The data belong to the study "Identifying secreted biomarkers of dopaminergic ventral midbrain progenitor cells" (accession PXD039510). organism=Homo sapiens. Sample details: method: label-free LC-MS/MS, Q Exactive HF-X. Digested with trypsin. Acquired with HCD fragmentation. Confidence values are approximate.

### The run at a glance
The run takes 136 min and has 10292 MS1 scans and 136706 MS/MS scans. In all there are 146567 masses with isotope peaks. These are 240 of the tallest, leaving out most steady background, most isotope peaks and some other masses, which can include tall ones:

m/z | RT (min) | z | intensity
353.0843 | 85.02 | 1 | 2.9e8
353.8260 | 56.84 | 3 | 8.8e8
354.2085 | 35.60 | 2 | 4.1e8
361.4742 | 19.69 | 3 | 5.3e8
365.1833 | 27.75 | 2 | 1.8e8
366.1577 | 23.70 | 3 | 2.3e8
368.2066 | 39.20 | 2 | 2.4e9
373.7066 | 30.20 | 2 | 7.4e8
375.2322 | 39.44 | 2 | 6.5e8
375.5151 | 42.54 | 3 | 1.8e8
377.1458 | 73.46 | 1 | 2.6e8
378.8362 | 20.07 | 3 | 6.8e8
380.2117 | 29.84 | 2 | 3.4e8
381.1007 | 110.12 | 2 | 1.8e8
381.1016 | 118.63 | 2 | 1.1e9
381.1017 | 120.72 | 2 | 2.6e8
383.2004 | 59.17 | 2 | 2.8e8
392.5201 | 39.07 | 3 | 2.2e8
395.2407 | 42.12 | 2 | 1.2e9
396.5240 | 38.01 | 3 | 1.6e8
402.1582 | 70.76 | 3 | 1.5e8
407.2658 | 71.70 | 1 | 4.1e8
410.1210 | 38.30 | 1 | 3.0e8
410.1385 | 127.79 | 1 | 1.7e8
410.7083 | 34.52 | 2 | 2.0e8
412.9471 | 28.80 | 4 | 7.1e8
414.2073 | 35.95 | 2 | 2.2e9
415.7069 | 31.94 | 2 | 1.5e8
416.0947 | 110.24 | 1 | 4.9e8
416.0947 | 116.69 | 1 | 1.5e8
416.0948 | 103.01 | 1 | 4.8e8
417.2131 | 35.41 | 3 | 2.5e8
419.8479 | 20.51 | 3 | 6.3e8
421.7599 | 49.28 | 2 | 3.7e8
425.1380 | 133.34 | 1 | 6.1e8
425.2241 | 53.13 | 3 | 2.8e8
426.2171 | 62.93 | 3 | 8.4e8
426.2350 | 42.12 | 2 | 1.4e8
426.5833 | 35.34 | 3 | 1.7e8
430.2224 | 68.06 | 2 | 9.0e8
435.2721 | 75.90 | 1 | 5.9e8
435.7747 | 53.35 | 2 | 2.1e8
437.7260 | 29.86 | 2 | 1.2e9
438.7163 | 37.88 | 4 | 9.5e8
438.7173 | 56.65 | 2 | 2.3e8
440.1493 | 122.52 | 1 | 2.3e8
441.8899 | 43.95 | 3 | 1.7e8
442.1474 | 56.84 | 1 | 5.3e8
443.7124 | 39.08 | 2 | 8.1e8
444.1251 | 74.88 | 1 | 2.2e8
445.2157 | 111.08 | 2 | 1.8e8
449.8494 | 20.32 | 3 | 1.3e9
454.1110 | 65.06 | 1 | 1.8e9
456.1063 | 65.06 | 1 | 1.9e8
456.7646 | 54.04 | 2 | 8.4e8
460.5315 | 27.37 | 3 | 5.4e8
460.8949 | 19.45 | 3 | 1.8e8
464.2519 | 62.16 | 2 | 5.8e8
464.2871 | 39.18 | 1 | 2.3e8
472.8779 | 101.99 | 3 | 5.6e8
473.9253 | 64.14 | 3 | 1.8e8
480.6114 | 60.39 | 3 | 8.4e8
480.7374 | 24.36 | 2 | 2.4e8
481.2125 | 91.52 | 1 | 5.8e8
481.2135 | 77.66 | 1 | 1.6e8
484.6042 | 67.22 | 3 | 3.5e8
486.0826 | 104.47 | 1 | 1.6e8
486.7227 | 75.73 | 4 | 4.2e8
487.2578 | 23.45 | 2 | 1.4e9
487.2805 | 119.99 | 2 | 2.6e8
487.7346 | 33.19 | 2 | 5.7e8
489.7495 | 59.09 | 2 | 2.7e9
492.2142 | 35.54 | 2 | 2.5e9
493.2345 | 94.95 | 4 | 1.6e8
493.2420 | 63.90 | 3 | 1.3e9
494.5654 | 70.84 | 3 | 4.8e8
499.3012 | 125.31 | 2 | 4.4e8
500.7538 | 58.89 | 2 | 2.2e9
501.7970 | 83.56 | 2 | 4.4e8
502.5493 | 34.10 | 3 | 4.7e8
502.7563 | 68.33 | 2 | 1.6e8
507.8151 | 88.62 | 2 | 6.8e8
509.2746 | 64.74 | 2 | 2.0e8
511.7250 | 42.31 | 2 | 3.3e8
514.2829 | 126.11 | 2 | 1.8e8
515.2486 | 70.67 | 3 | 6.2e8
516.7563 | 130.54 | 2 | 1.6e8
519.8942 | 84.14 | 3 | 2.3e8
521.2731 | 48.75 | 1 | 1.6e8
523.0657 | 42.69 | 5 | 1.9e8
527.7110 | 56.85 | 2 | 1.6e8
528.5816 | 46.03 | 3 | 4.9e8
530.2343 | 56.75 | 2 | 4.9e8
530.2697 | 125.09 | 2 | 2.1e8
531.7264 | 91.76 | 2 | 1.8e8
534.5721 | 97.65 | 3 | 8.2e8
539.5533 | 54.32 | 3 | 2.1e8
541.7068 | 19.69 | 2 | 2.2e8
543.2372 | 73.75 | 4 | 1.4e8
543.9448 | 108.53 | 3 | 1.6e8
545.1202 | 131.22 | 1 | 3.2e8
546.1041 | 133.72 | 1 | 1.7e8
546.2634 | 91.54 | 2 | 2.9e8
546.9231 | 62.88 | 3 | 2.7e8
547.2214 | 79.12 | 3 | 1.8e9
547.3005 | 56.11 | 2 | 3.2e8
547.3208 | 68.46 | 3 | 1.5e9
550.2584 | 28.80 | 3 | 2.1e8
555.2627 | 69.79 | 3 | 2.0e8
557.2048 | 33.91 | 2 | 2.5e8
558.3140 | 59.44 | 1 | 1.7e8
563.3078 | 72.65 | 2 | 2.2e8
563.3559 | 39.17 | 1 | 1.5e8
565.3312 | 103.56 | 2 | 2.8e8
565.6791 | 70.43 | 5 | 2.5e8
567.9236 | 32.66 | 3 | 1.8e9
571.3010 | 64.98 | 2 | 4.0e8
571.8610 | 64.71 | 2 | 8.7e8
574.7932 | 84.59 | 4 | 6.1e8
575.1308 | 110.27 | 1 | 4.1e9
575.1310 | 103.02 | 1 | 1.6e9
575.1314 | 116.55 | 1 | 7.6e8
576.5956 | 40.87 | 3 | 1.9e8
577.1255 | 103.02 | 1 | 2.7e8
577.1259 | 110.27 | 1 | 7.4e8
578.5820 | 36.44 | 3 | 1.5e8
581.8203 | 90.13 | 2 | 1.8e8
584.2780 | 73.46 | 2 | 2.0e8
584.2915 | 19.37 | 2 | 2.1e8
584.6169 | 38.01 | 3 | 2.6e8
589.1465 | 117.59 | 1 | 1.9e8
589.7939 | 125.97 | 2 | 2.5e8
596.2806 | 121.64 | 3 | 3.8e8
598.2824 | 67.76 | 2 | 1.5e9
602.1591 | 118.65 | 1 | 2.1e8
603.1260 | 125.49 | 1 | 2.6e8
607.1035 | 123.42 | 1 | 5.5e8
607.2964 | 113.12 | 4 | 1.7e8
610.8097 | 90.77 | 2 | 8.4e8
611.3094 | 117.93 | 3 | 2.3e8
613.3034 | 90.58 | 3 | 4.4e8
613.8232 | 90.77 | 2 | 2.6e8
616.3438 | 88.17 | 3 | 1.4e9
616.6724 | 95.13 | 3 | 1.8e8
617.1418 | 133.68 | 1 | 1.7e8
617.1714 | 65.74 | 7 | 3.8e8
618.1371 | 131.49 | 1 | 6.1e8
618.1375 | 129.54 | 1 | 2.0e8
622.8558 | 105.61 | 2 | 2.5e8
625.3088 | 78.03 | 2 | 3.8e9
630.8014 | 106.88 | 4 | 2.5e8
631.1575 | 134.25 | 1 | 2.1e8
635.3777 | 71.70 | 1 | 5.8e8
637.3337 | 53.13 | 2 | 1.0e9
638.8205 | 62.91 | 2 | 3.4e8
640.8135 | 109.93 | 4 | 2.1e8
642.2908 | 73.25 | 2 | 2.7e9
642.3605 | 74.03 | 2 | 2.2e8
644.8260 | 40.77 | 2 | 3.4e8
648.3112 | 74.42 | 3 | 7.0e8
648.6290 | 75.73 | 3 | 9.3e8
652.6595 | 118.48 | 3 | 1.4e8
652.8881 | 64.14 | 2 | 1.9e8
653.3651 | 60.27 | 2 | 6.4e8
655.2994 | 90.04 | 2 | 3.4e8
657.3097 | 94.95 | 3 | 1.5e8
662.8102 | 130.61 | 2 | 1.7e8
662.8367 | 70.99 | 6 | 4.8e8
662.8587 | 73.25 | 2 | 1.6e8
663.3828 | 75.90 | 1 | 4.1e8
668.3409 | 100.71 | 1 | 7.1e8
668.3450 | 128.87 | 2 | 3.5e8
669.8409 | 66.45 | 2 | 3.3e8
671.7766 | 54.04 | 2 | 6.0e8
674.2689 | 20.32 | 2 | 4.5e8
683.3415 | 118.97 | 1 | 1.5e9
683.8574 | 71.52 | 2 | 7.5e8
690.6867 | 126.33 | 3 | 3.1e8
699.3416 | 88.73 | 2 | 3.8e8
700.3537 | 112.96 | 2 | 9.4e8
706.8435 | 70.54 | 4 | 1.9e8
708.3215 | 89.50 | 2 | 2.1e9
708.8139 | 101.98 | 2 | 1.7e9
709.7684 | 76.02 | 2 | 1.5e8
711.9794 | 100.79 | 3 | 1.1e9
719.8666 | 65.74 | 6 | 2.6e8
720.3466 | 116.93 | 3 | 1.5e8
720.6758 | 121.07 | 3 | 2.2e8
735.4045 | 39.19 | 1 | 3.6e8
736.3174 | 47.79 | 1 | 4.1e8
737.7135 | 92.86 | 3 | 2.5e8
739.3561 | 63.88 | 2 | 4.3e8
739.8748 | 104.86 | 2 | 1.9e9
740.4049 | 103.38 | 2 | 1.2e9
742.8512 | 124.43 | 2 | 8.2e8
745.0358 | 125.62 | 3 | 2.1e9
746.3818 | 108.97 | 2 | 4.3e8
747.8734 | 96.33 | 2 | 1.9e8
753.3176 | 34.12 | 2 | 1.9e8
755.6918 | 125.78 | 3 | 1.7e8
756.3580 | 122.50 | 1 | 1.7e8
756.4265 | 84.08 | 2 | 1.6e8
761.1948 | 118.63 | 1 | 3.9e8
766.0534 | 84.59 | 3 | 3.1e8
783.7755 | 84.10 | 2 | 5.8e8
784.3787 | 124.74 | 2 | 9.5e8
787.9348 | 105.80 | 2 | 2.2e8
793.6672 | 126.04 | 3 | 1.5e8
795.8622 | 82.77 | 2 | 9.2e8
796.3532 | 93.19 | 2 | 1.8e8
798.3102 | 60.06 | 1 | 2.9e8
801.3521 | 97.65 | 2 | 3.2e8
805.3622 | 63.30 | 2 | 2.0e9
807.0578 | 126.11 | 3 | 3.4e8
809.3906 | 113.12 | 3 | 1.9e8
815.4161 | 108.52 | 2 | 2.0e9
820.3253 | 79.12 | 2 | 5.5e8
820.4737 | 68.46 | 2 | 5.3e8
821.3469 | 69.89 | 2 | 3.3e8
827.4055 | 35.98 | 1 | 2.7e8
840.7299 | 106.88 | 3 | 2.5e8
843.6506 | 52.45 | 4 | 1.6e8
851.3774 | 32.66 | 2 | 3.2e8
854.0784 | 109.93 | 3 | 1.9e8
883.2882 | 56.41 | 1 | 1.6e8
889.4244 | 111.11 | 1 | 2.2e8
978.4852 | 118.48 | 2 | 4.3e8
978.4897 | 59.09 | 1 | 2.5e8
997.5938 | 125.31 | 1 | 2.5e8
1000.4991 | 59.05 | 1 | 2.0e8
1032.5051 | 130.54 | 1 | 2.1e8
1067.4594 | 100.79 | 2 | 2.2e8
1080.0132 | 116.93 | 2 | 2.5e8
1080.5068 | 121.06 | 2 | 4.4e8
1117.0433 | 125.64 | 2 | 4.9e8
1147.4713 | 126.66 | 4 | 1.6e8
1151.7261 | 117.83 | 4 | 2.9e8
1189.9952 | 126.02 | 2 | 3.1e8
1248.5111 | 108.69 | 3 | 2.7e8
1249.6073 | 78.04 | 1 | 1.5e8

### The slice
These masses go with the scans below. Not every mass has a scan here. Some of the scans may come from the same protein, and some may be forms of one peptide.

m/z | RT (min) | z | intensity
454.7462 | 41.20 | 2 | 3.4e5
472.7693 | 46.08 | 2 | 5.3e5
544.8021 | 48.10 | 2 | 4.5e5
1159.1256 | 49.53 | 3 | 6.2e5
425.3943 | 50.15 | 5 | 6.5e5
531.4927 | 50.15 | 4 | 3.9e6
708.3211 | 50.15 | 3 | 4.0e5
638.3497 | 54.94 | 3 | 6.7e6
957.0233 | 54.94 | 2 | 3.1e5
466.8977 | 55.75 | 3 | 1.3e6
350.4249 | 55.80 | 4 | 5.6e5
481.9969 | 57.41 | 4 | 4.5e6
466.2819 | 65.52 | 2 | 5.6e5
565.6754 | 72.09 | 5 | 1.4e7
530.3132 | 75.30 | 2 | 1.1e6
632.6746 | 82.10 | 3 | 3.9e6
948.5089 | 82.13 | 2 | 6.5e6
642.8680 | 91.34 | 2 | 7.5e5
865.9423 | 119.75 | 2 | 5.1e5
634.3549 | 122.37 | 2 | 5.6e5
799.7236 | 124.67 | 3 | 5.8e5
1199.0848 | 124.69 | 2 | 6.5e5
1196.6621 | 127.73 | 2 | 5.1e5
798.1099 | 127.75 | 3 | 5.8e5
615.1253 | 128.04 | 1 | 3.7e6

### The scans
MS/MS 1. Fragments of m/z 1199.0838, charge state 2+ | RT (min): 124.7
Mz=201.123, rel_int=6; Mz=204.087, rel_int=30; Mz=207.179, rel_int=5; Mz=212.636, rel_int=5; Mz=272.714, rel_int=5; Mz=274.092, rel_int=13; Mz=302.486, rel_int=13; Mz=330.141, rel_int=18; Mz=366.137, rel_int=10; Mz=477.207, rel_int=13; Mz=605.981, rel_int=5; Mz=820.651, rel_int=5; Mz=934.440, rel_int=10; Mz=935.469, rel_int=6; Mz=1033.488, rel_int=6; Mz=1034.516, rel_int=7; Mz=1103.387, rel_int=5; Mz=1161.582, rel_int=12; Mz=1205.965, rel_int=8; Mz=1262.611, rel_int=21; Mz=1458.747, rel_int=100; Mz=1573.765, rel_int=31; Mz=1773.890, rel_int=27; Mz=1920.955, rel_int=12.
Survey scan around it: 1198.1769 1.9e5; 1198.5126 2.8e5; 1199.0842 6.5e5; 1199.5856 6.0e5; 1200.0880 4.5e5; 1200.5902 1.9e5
Candidate: SNQFFSLDPVTGAVTTAEELDR
Chance of being right: 90%
Interpreted peaks:
y14 1458.747
y15 1573.765
y17 1773.890
y12 1262.611
b3 330.141
b4 477.207
y11 1161.582
y18 1920.955
y8 934.440
y19++ 1034.516
int. SL 201.123

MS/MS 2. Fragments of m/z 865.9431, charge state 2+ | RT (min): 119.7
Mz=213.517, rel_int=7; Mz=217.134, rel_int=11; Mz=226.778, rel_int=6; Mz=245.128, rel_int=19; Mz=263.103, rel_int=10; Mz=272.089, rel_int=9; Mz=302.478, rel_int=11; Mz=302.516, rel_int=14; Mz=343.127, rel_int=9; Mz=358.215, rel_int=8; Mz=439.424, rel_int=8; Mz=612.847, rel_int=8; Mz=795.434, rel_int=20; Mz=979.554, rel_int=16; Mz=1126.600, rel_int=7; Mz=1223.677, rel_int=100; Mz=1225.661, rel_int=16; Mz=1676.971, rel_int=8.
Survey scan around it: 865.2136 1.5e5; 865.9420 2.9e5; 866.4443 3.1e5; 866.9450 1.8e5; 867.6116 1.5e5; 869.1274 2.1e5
Candidate: FDSSAPFIASSSVLFR
Chance of being right: 90%
Interpreted peaks:
y11 1223.677
y7 795.434
int. PF 245.128
y9 979.554
int. PF-CO 217.134
b2 263.103
int. PFI 358.215

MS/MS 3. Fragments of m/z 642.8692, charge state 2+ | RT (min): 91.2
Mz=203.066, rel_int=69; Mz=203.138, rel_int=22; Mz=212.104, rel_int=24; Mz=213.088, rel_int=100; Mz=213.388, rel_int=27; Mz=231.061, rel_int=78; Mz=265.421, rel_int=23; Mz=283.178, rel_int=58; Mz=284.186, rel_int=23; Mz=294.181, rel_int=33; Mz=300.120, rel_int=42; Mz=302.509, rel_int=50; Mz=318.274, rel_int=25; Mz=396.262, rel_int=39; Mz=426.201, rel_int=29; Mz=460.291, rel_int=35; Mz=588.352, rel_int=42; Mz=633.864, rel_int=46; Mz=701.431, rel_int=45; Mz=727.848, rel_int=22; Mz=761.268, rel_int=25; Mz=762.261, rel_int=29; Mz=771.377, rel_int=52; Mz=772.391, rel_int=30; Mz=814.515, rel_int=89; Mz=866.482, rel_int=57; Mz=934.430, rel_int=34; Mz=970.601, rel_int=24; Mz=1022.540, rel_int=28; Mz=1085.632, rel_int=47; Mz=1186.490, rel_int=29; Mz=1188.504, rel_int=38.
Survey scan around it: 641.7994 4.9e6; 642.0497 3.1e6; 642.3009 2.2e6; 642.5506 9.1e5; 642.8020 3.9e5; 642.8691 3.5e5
Candidate: QADGVLLQAITR
Chance of being right: 99%
Interpreted peaks:
y7 814.515
y10 1085.632
precursor-H2O++ 633.864
y6 701.431
y5 588.352
y4 460.291
y9 970.601

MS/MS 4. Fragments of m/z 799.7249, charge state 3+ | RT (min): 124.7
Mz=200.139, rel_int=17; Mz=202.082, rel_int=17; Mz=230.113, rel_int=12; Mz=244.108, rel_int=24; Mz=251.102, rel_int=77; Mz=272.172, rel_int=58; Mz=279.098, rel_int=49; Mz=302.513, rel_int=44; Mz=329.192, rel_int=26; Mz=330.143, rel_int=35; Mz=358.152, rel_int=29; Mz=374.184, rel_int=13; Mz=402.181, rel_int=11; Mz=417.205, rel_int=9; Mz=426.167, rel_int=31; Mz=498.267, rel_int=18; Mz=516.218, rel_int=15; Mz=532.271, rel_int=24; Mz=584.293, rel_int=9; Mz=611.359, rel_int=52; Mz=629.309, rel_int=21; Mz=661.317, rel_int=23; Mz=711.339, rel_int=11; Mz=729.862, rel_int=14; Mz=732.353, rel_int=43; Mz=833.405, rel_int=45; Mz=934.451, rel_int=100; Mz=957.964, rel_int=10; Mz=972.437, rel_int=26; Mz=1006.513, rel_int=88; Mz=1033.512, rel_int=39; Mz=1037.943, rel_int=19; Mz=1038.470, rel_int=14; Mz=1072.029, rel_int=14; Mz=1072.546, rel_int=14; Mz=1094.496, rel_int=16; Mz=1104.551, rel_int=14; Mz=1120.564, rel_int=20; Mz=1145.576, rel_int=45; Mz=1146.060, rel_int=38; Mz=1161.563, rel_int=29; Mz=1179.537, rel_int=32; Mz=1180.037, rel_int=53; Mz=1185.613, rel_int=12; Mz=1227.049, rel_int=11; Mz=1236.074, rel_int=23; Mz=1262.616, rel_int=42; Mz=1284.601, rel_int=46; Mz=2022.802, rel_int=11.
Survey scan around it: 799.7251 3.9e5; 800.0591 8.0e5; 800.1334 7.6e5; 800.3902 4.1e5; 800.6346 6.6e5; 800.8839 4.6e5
Same neutral mass as scan 1, at another charge and at about the same time. Shared peaks include scan 1's b3, y8, y11 and y12.
Candidate: SNQFFSLDPVTGAVTTAEELDR
Chance of being right: 99%
Interpreted peaks:
y8 934.451
y7 833.405
y6 732.353
y12 1262.616
y9 1033.512
b3 330.143
y11 1161.563
y4 532.271
y5 661.317
b2 202.082
y14++ 729.862
y10 1104.551
int. TGA 230.113
y7++ 417.205

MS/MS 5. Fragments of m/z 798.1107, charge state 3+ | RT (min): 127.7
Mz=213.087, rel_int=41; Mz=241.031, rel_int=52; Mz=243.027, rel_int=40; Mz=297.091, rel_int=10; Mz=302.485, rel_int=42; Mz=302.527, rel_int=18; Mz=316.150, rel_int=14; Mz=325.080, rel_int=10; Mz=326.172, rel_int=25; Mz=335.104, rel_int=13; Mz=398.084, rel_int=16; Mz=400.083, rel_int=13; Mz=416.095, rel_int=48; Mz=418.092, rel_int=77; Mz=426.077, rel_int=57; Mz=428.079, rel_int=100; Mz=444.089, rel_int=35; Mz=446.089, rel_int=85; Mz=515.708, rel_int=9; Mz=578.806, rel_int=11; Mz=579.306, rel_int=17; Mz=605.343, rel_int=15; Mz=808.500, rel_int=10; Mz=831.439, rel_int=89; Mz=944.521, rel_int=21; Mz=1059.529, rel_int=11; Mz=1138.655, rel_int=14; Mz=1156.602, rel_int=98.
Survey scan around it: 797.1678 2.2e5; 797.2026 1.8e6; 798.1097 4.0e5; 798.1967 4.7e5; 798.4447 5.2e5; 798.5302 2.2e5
Candidate: SLDLTGPLLLGGVPDLPESFPVR
Chance of being right: 90%
Interpreted peaks:
y10 1156.602
y7 831.439
int. PDL 326.172
y8 944.521
y5 605.343
b3 316.150
y10++ 578.806

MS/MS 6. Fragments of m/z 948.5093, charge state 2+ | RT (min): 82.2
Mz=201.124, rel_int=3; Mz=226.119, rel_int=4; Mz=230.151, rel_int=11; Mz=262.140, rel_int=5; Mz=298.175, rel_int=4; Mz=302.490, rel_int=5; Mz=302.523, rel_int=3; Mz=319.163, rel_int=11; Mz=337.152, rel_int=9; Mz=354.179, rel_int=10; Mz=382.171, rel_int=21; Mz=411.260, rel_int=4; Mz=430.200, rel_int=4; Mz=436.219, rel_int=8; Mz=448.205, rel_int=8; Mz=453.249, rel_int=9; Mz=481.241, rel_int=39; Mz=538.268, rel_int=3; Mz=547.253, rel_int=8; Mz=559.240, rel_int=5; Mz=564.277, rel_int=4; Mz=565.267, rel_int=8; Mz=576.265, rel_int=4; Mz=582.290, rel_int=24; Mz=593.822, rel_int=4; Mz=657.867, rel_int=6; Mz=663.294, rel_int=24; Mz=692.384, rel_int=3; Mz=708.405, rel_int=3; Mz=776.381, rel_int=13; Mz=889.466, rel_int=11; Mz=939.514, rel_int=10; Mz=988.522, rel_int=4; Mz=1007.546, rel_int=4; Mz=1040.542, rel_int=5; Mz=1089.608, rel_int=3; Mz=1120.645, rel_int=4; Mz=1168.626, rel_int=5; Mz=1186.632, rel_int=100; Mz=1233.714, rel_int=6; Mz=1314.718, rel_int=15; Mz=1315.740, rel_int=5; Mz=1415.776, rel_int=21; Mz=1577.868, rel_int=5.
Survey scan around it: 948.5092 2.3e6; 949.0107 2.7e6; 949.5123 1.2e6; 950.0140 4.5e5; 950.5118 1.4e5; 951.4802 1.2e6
Candidate: (-17.03)-QVGNVTKPTVIISQEGDK
Chance of being right: 99%
Interpreted peaks:
y11 1186.632
b5 481.241
b6 582.290
y6 663.294
b4 382.171
y13 1415.776
y12 1314.718
y7 776.381
y8 889.466
int. TK 230.151
y3 319.163
a4 354.179
precursor-H2O++ 939.514
a5 453.249
y4 448.205
b6-NH3 565.267
b12 1233.714
y12++ 657.867
y11-H2O 1168.626
b15 1577.868
y2 262.140
y5-NH3 559.240
int. PTVI 411.260
b11 1120.645
b6-H2O 564.277
y9 988.522
int. PTV 298.175
y11++ 593.822
y5 576.265
y4-H2O 430.200
b10 1007.546
int. VT 201.124
b7-H2O 692.384

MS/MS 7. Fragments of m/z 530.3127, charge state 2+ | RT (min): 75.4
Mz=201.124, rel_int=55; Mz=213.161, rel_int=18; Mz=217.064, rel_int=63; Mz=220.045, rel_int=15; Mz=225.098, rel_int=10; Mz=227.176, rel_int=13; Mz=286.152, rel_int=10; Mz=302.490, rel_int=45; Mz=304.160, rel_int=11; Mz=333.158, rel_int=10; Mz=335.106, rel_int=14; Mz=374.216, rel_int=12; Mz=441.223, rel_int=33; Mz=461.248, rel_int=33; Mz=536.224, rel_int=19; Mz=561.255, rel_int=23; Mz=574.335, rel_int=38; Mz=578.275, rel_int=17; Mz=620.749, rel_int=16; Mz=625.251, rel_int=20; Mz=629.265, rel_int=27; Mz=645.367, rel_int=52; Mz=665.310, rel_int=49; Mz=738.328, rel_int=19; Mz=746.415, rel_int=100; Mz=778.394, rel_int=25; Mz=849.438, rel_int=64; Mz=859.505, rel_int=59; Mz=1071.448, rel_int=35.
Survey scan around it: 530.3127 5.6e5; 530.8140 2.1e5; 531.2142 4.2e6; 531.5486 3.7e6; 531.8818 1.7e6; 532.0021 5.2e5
Candidate: SLLTAISAQR
Chance of being right: 99%
Interpreted peaks:
y7 746.415
y8 859.505
b2 201.124
y6 645.367
y5 574.335
y4 461.248
y3 374.216
y2-NH3 286.152

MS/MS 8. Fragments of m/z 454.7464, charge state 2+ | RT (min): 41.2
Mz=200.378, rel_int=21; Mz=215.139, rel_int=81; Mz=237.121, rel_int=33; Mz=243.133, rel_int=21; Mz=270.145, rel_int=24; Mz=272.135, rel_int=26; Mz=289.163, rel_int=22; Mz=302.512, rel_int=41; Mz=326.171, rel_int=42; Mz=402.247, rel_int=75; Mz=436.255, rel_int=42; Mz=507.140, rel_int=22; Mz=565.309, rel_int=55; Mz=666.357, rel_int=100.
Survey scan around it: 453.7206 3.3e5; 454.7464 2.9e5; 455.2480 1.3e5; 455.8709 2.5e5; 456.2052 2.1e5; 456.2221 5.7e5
Candidate: EITYINR
Chance of being right: 99%
Interpreted peaks:
y5 666.357
a2 215.139
y3 402.247
y4 565.309
b3-H2O 326.171
y2-NH3 272.135
y2 289.163
b2 243.133

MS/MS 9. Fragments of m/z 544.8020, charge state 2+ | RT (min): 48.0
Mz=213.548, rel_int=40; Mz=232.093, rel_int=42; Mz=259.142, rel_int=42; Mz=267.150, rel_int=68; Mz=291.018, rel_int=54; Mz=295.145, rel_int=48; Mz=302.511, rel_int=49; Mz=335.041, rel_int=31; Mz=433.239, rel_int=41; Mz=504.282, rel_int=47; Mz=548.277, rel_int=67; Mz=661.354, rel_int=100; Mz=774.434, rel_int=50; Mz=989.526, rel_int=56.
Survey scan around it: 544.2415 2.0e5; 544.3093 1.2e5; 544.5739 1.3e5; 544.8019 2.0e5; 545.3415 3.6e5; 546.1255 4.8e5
Candidate: VGSALLDTANK
Chance of being right: 99%
Interpreted peaks:
y6 661.354
y5 548.277
y10 989.526
y7 774.434
y4 433.239

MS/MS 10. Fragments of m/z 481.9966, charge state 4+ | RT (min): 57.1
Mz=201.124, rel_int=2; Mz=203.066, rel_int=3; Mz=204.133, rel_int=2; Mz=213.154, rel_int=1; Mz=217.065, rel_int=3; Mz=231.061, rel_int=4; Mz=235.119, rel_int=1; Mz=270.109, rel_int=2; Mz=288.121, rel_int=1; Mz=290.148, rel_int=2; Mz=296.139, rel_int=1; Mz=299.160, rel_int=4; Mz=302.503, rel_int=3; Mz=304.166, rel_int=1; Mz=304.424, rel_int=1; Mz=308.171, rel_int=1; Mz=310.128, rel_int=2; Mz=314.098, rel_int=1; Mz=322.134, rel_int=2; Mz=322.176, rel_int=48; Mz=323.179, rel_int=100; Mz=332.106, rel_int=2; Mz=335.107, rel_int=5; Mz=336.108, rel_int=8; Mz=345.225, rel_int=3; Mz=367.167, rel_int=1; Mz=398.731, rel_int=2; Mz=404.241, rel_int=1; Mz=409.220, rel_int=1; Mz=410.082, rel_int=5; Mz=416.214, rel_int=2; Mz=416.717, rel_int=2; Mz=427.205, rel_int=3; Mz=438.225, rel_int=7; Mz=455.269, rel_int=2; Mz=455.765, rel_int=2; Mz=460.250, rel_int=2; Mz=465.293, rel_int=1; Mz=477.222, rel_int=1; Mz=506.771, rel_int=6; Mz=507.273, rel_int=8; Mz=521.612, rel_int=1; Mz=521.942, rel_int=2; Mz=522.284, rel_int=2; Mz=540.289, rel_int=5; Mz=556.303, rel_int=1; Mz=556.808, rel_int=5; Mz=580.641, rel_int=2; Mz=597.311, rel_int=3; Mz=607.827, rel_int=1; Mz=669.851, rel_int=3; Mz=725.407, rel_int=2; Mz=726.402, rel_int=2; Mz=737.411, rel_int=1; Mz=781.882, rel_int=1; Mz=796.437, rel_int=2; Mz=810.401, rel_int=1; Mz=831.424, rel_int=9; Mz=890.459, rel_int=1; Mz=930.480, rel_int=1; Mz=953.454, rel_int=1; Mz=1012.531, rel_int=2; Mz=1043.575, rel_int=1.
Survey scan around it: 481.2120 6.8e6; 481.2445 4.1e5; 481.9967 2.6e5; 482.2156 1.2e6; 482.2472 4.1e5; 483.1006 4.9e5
Candidate: DAGTELTGHLVPHHDGLR
Chance of being right: 90%
Interpreted peaks:
y7 831.424
y5++ 299.160
y12++ 669.851
y3 345.225
y5 597.311
y4 460.250
y7++ 416.214
y13++ 726.402
y9++ 522.284
y5-H2O++ 290.148
y8 930.480
y9 1043.575
b15-H2O++ 781.882

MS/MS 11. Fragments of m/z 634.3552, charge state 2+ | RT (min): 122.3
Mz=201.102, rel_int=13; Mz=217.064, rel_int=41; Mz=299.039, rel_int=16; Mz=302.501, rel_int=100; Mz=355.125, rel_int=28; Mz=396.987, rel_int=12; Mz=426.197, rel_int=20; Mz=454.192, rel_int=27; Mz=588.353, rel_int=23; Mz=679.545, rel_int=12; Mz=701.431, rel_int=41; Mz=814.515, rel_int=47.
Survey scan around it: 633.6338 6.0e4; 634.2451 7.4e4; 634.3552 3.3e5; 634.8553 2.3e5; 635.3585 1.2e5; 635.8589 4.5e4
Candidate: (-17.03)-QADGVLLQAITR
Chance of being right: 90%
Interpreted peaks:
y7 814.515
y6 701.431
b4 355.125
b5 454.192
a5 426.197

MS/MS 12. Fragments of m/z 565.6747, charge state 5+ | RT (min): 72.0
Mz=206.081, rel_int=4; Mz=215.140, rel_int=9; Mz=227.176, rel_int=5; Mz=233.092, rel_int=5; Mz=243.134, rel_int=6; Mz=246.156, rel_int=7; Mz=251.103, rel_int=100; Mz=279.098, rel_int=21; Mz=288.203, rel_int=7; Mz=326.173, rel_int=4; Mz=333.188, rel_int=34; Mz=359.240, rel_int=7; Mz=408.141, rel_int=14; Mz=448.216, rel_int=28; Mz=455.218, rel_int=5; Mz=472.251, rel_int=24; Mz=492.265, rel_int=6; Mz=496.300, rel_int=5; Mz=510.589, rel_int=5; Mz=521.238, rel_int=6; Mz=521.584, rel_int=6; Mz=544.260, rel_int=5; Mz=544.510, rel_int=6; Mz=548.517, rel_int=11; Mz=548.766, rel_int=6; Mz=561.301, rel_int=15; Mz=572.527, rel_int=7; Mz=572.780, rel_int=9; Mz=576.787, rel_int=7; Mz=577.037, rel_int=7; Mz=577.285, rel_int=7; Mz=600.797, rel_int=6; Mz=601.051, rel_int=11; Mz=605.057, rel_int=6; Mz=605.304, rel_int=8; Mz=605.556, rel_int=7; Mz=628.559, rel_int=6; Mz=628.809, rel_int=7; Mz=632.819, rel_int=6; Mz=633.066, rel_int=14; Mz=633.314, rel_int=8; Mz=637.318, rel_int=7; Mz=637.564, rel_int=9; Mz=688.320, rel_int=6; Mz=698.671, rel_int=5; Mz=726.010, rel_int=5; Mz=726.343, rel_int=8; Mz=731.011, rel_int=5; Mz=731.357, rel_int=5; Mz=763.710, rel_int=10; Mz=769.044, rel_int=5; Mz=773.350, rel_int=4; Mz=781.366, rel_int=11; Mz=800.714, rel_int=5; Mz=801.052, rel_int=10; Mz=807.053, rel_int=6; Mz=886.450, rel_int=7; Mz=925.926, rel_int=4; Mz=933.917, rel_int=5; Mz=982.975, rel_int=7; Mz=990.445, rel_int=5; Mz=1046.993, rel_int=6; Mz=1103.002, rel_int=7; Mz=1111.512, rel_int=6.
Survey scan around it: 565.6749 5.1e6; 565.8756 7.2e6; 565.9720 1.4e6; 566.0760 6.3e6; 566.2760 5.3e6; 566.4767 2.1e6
Candidate: unknown

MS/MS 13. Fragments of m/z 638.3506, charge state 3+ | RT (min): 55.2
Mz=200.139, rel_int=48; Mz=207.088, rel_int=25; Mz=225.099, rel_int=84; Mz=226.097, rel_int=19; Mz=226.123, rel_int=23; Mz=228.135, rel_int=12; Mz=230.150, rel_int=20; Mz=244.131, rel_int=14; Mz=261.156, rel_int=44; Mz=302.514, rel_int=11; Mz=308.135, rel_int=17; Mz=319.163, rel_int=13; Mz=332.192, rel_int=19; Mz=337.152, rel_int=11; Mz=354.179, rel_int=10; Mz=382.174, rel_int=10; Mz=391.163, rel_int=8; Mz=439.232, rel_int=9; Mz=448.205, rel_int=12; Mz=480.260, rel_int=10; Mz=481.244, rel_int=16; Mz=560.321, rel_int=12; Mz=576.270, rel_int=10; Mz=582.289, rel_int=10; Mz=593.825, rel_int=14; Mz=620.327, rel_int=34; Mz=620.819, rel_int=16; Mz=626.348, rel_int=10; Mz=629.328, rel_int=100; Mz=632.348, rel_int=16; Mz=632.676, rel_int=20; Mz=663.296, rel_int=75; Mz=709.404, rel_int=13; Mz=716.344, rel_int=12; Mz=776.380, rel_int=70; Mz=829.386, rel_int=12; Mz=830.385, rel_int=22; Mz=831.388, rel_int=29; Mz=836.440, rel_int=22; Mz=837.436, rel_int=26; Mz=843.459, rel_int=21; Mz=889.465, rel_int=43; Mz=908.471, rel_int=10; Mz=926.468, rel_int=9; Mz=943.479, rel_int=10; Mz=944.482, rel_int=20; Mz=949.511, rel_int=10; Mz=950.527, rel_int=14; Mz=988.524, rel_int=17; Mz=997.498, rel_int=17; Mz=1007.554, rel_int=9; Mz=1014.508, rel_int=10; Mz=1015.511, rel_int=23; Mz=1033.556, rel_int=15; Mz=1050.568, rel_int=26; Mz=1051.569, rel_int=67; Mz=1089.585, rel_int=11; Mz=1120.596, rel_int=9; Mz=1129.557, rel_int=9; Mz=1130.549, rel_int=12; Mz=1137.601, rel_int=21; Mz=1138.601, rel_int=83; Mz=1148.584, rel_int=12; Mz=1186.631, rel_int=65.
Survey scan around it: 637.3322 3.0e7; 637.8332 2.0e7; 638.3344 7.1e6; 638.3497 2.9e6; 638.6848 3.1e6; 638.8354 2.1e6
Compared with scan 6, the neutral mass is about 17.03 Da heavier. Recurring here: scan 6's y4, y5, y6, y7, y8, y9, y11 and y11++.
Candidate: QVGNVTKPTVIISQEGDK
Chance of being right: 99%
Interpreted peaks:
y6 663.296
y7 776.380
y11 1186.631
a2 200.139
y8 889.465
y16++ 843.459
precursor-NH3+++ 632.676
y9 988.524
b5-NH3 481.244
precursor-H2O+++ 632.348
y2-H2O 244.131
y11++ 593.825
y3 319.163
b7-H2O 709.404
y4 448.205
b2 228.135
y10 1089.585
b4-NH3 382.174
b5-H2O 480.260
y5 576.270
b6-NH3 582.289
b10-NH3 1007.554

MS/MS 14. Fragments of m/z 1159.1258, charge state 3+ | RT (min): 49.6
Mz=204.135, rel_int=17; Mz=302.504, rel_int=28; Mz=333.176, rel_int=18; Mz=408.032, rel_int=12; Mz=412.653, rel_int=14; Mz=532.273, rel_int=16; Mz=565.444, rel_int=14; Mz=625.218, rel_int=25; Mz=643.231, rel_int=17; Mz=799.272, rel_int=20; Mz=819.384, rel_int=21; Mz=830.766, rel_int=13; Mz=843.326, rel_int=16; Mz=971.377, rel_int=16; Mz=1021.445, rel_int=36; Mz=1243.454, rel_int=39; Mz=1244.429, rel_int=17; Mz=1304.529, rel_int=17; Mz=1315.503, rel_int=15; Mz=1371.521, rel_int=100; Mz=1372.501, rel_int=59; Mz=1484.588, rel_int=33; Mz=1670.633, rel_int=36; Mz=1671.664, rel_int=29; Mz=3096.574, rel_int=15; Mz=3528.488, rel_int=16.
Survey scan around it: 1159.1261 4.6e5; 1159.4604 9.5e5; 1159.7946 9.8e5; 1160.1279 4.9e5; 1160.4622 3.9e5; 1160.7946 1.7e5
Candidate: EGGGDSSASSPTEEEQEQGEIGAC(+119.00)SDEGTAQEGK
Chance of being right: 40%
Interpreted peaks:
y13 1371.521
y11 1243.454
y10 1021.445
y14 1484.588
y8 819.384
y3 333.176
b8-H2O 643.231
y2 204.135
y5 532.273

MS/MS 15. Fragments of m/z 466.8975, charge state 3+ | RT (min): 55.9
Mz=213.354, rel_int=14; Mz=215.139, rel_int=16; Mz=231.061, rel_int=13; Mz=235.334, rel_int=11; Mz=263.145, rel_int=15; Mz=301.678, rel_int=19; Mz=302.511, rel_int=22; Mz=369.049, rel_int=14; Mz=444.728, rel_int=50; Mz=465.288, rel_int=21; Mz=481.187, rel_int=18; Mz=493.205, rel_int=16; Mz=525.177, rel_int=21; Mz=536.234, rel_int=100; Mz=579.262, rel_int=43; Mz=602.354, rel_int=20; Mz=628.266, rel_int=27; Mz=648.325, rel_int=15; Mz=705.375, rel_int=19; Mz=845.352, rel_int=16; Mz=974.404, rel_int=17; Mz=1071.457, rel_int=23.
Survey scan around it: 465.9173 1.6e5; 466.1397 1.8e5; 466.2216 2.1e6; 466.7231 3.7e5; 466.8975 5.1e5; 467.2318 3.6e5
Candidate: LTLPEEHPC(+119.00)LK
Chance of being right: 85%
Interpreted peaks:
y8++ 536.234
y4 579.262
y8 1071.457
y7 974.404
b2 215.139
int. PEEH 493.205

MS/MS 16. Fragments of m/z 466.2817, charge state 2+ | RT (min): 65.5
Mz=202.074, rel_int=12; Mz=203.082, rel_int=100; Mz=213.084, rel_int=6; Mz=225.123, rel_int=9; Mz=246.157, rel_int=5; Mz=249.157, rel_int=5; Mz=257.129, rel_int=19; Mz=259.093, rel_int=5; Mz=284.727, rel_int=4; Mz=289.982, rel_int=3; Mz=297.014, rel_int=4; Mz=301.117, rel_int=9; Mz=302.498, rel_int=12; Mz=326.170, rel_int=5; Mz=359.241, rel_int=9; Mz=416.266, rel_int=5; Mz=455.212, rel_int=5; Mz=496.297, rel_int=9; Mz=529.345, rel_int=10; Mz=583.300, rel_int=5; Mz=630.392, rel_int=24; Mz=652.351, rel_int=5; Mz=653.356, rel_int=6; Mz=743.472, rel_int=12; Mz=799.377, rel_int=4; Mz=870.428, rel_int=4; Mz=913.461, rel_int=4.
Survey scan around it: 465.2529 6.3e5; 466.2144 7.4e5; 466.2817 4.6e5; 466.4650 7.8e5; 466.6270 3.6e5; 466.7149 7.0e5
Candidate: STITLQLR
Chance of being right: 99%
Interpreted peaks:
y5 630.392
y6 743.472
y4 529.345
y3 416.266

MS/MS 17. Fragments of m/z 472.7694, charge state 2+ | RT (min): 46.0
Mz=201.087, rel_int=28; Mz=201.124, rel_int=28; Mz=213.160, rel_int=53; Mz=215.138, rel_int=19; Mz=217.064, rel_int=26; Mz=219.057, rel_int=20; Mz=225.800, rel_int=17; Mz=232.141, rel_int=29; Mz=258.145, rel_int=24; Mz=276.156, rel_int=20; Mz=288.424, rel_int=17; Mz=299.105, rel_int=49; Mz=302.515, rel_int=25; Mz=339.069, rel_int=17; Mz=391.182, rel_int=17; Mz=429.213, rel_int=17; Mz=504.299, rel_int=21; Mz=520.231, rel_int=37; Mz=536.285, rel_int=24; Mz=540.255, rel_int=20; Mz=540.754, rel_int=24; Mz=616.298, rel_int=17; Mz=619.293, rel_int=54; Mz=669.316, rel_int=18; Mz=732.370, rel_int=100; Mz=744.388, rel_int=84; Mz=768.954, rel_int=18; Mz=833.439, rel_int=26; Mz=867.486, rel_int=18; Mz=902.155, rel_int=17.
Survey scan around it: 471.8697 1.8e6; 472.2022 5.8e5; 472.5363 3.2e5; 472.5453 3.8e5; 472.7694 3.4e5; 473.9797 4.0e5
Candidate: VLIVEDEK
Chance of being right: 99%
Interpreted peaks:
y6 732.370
y5 619.293
b2 213.160
y4 520.231
y2-H2O 258.145
y2 276.156
y3 391.182

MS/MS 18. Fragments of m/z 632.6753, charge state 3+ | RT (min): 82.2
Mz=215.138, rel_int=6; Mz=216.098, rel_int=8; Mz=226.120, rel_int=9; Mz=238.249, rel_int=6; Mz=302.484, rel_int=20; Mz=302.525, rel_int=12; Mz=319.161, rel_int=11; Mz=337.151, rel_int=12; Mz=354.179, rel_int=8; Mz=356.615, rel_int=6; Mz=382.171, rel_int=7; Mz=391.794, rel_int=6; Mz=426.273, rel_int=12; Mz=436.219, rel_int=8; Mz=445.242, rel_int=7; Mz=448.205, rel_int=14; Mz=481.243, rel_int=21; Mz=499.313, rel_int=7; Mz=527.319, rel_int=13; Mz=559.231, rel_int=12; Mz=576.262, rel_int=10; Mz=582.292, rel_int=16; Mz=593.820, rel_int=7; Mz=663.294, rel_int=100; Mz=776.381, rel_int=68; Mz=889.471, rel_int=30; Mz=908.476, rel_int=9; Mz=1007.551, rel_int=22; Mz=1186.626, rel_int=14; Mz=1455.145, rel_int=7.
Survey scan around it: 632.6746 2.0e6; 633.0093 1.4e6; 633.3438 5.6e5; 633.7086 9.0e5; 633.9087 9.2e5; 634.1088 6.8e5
The same neutral mass as scan 6, at another charge and at about the same time. The peaks in common include scan 6's y3, y4, y5, y6, y7, y8, y11 and y11++.
Candidate: (-17.03)-QVGNVTKPTVIISQEGDK
Chance of being right: 99%
Interpreted peaks:
y6 663.294
y7 776.381
y8 889.471
b10 1007.551
b5 481.243
b6 582.292
y4 448.205
y11 1186.626
int. VTKP 426.273
y5-NH3 559.231
y3 319.161
y5 576.262
b9 908.476
a4 354.179
int. SQ 216.098
y8++ 445.242
y11++ 593.820
b4 382.171

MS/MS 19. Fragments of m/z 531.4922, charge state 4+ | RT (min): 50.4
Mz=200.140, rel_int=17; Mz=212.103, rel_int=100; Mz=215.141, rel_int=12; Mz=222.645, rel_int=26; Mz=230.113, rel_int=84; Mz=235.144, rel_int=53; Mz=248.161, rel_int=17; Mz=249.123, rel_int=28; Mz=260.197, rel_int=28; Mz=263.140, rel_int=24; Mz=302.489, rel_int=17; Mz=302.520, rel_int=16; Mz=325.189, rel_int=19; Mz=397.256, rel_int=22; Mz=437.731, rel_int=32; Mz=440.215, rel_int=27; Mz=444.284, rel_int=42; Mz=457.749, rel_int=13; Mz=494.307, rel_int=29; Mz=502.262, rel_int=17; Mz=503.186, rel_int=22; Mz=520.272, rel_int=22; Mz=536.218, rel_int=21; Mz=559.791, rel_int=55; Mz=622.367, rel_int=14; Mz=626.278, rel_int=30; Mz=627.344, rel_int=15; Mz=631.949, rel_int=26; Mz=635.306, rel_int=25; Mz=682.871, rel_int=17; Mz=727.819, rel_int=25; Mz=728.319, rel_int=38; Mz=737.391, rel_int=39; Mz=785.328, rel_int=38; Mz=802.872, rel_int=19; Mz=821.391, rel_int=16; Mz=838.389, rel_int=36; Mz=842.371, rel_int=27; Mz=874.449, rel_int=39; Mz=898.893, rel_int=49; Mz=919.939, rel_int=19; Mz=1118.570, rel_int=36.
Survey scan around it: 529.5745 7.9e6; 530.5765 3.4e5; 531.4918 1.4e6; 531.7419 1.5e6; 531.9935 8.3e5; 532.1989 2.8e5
Candidate: TQPNLDNC(+119.00)PFHDQPHLK
Chance of being right: 90%
Interpreted peaks:
b2-H2O 212.103
b2 230.113
y9++ 559.791
y14++ 898.893
y7 874.449
y6 737.391
y11++ isotope 728.319
y12++ 785.328
y9 1118.570
y7++ 437.731
y4 494.307
y2 260.197
int. PNLD 440.215
y15+++ 631.949
y11++ 727.819
y3 397.256
int. PNL 325.189
y8-H2O++ 502.262
y5 622.367

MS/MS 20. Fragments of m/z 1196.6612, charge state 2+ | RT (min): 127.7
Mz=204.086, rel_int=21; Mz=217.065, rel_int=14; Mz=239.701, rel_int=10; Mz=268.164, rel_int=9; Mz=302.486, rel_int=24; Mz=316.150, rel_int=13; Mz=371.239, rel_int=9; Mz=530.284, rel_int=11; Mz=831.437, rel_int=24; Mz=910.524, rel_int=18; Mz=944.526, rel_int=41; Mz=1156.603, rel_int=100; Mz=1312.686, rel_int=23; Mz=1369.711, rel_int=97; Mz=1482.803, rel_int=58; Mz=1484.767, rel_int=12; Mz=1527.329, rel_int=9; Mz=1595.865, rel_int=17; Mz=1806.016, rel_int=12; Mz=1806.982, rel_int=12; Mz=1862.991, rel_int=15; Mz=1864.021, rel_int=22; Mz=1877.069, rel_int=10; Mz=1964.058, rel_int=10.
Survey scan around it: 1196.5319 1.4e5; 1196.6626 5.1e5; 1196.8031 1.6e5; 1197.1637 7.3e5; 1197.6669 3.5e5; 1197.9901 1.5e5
The same neutral mass as scan 5, at another charge and at about the same time. Recurring here: that scan's b3, y7, y8 and y10.
Candidate: SLDLTGPLLLGGVPDLPESFPVR
Chance of being right: 99%
Interpreted peaks:
y10 1156.603
y13 1369.711
y14 1482.803
y8 944.526
y7 831.437
y12 1312.686
b9 910.524
y15 1595.865
b3 316.150
y17 1806.016
b5 530.284
y19 1964.058
int. GPL 268.164
y3 371.239

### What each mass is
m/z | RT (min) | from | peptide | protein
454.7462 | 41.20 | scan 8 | EITYINR | SFRP2
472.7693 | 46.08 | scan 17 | VLIVEDEK | ADAMTS8
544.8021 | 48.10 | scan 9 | VGSALLDTANK | CELSR2
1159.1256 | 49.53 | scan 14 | EGGGDSSASSPTEEEQEQGEIGAC(+119.00)SDEGTAQEGK (only a guess) | MARCKSL1, if the peptide is right
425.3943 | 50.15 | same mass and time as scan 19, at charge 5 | TQPNLDNC(+119.00)PFHDQPHLK | CST3
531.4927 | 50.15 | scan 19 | TQPNLDNC(+119.00)PFHDQPHLK | CST3
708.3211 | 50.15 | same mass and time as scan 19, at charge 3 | TQPNLDNC(+119.00)PFHDQPHLK | CST3
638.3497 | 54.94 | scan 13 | QVGNVTKPTVIISQEGDK | FABP7
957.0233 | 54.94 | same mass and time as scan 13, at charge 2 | QVGNVTKPTVIISQEGDK | FABP7
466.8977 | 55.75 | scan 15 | LTLPEEHPC(+119.00)LK | CELSR2
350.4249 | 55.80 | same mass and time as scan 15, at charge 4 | LTLPEEHPC(+119.00)LK | CELSR2
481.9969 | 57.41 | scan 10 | DAGTELTGHLVPHHDGLR | CELSR2
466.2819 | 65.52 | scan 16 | STITLQLR | CELSR2
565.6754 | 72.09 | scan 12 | unlabelled | -
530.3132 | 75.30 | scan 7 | SLLTAISAQR | CELSR2
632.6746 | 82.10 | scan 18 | (-17.03)-QVGNVTKPTVIISQEGDK | FABP7
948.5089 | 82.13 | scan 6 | (-17.03)-QVGNVTKPTVIISQEGDK | FABP7
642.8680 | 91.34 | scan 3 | QADGVLLQAITR | CELSR2
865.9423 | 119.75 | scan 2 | FDSSAPFIASSSVLFR | CELSR2
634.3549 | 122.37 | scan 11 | (-17.03)-QADGVLLQAITR | CELSR2
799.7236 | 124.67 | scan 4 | SNQFFSLDPVTGAVTTAEELDR | CELSR2
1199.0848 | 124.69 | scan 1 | SNQFFSLDPVTGAVTTAEELDR | CELSR2
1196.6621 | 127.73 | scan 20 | SLDLTGPLLLGGVPDLPESFPVR | CELSR2
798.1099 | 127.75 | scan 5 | SLDLTGPLLLGGVPDLPESFPVR | CELSR2
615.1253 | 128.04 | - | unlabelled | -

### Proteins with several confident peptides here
- Scans 1, 2, 3, 4, 5, 7, 9, 10, 11, 15, 16 and 20: 9 peptides of Cadherin EGF LAG seven-pass G-type receptor 2 (CELSR2, Q9HCU4). These scans cover residues 74-91, 129-139, 228-249, 1214-1223, 1249-1264, 1516-1538, 1648-1659, 1662-1669 and 2111-2121 of its 2923 residues.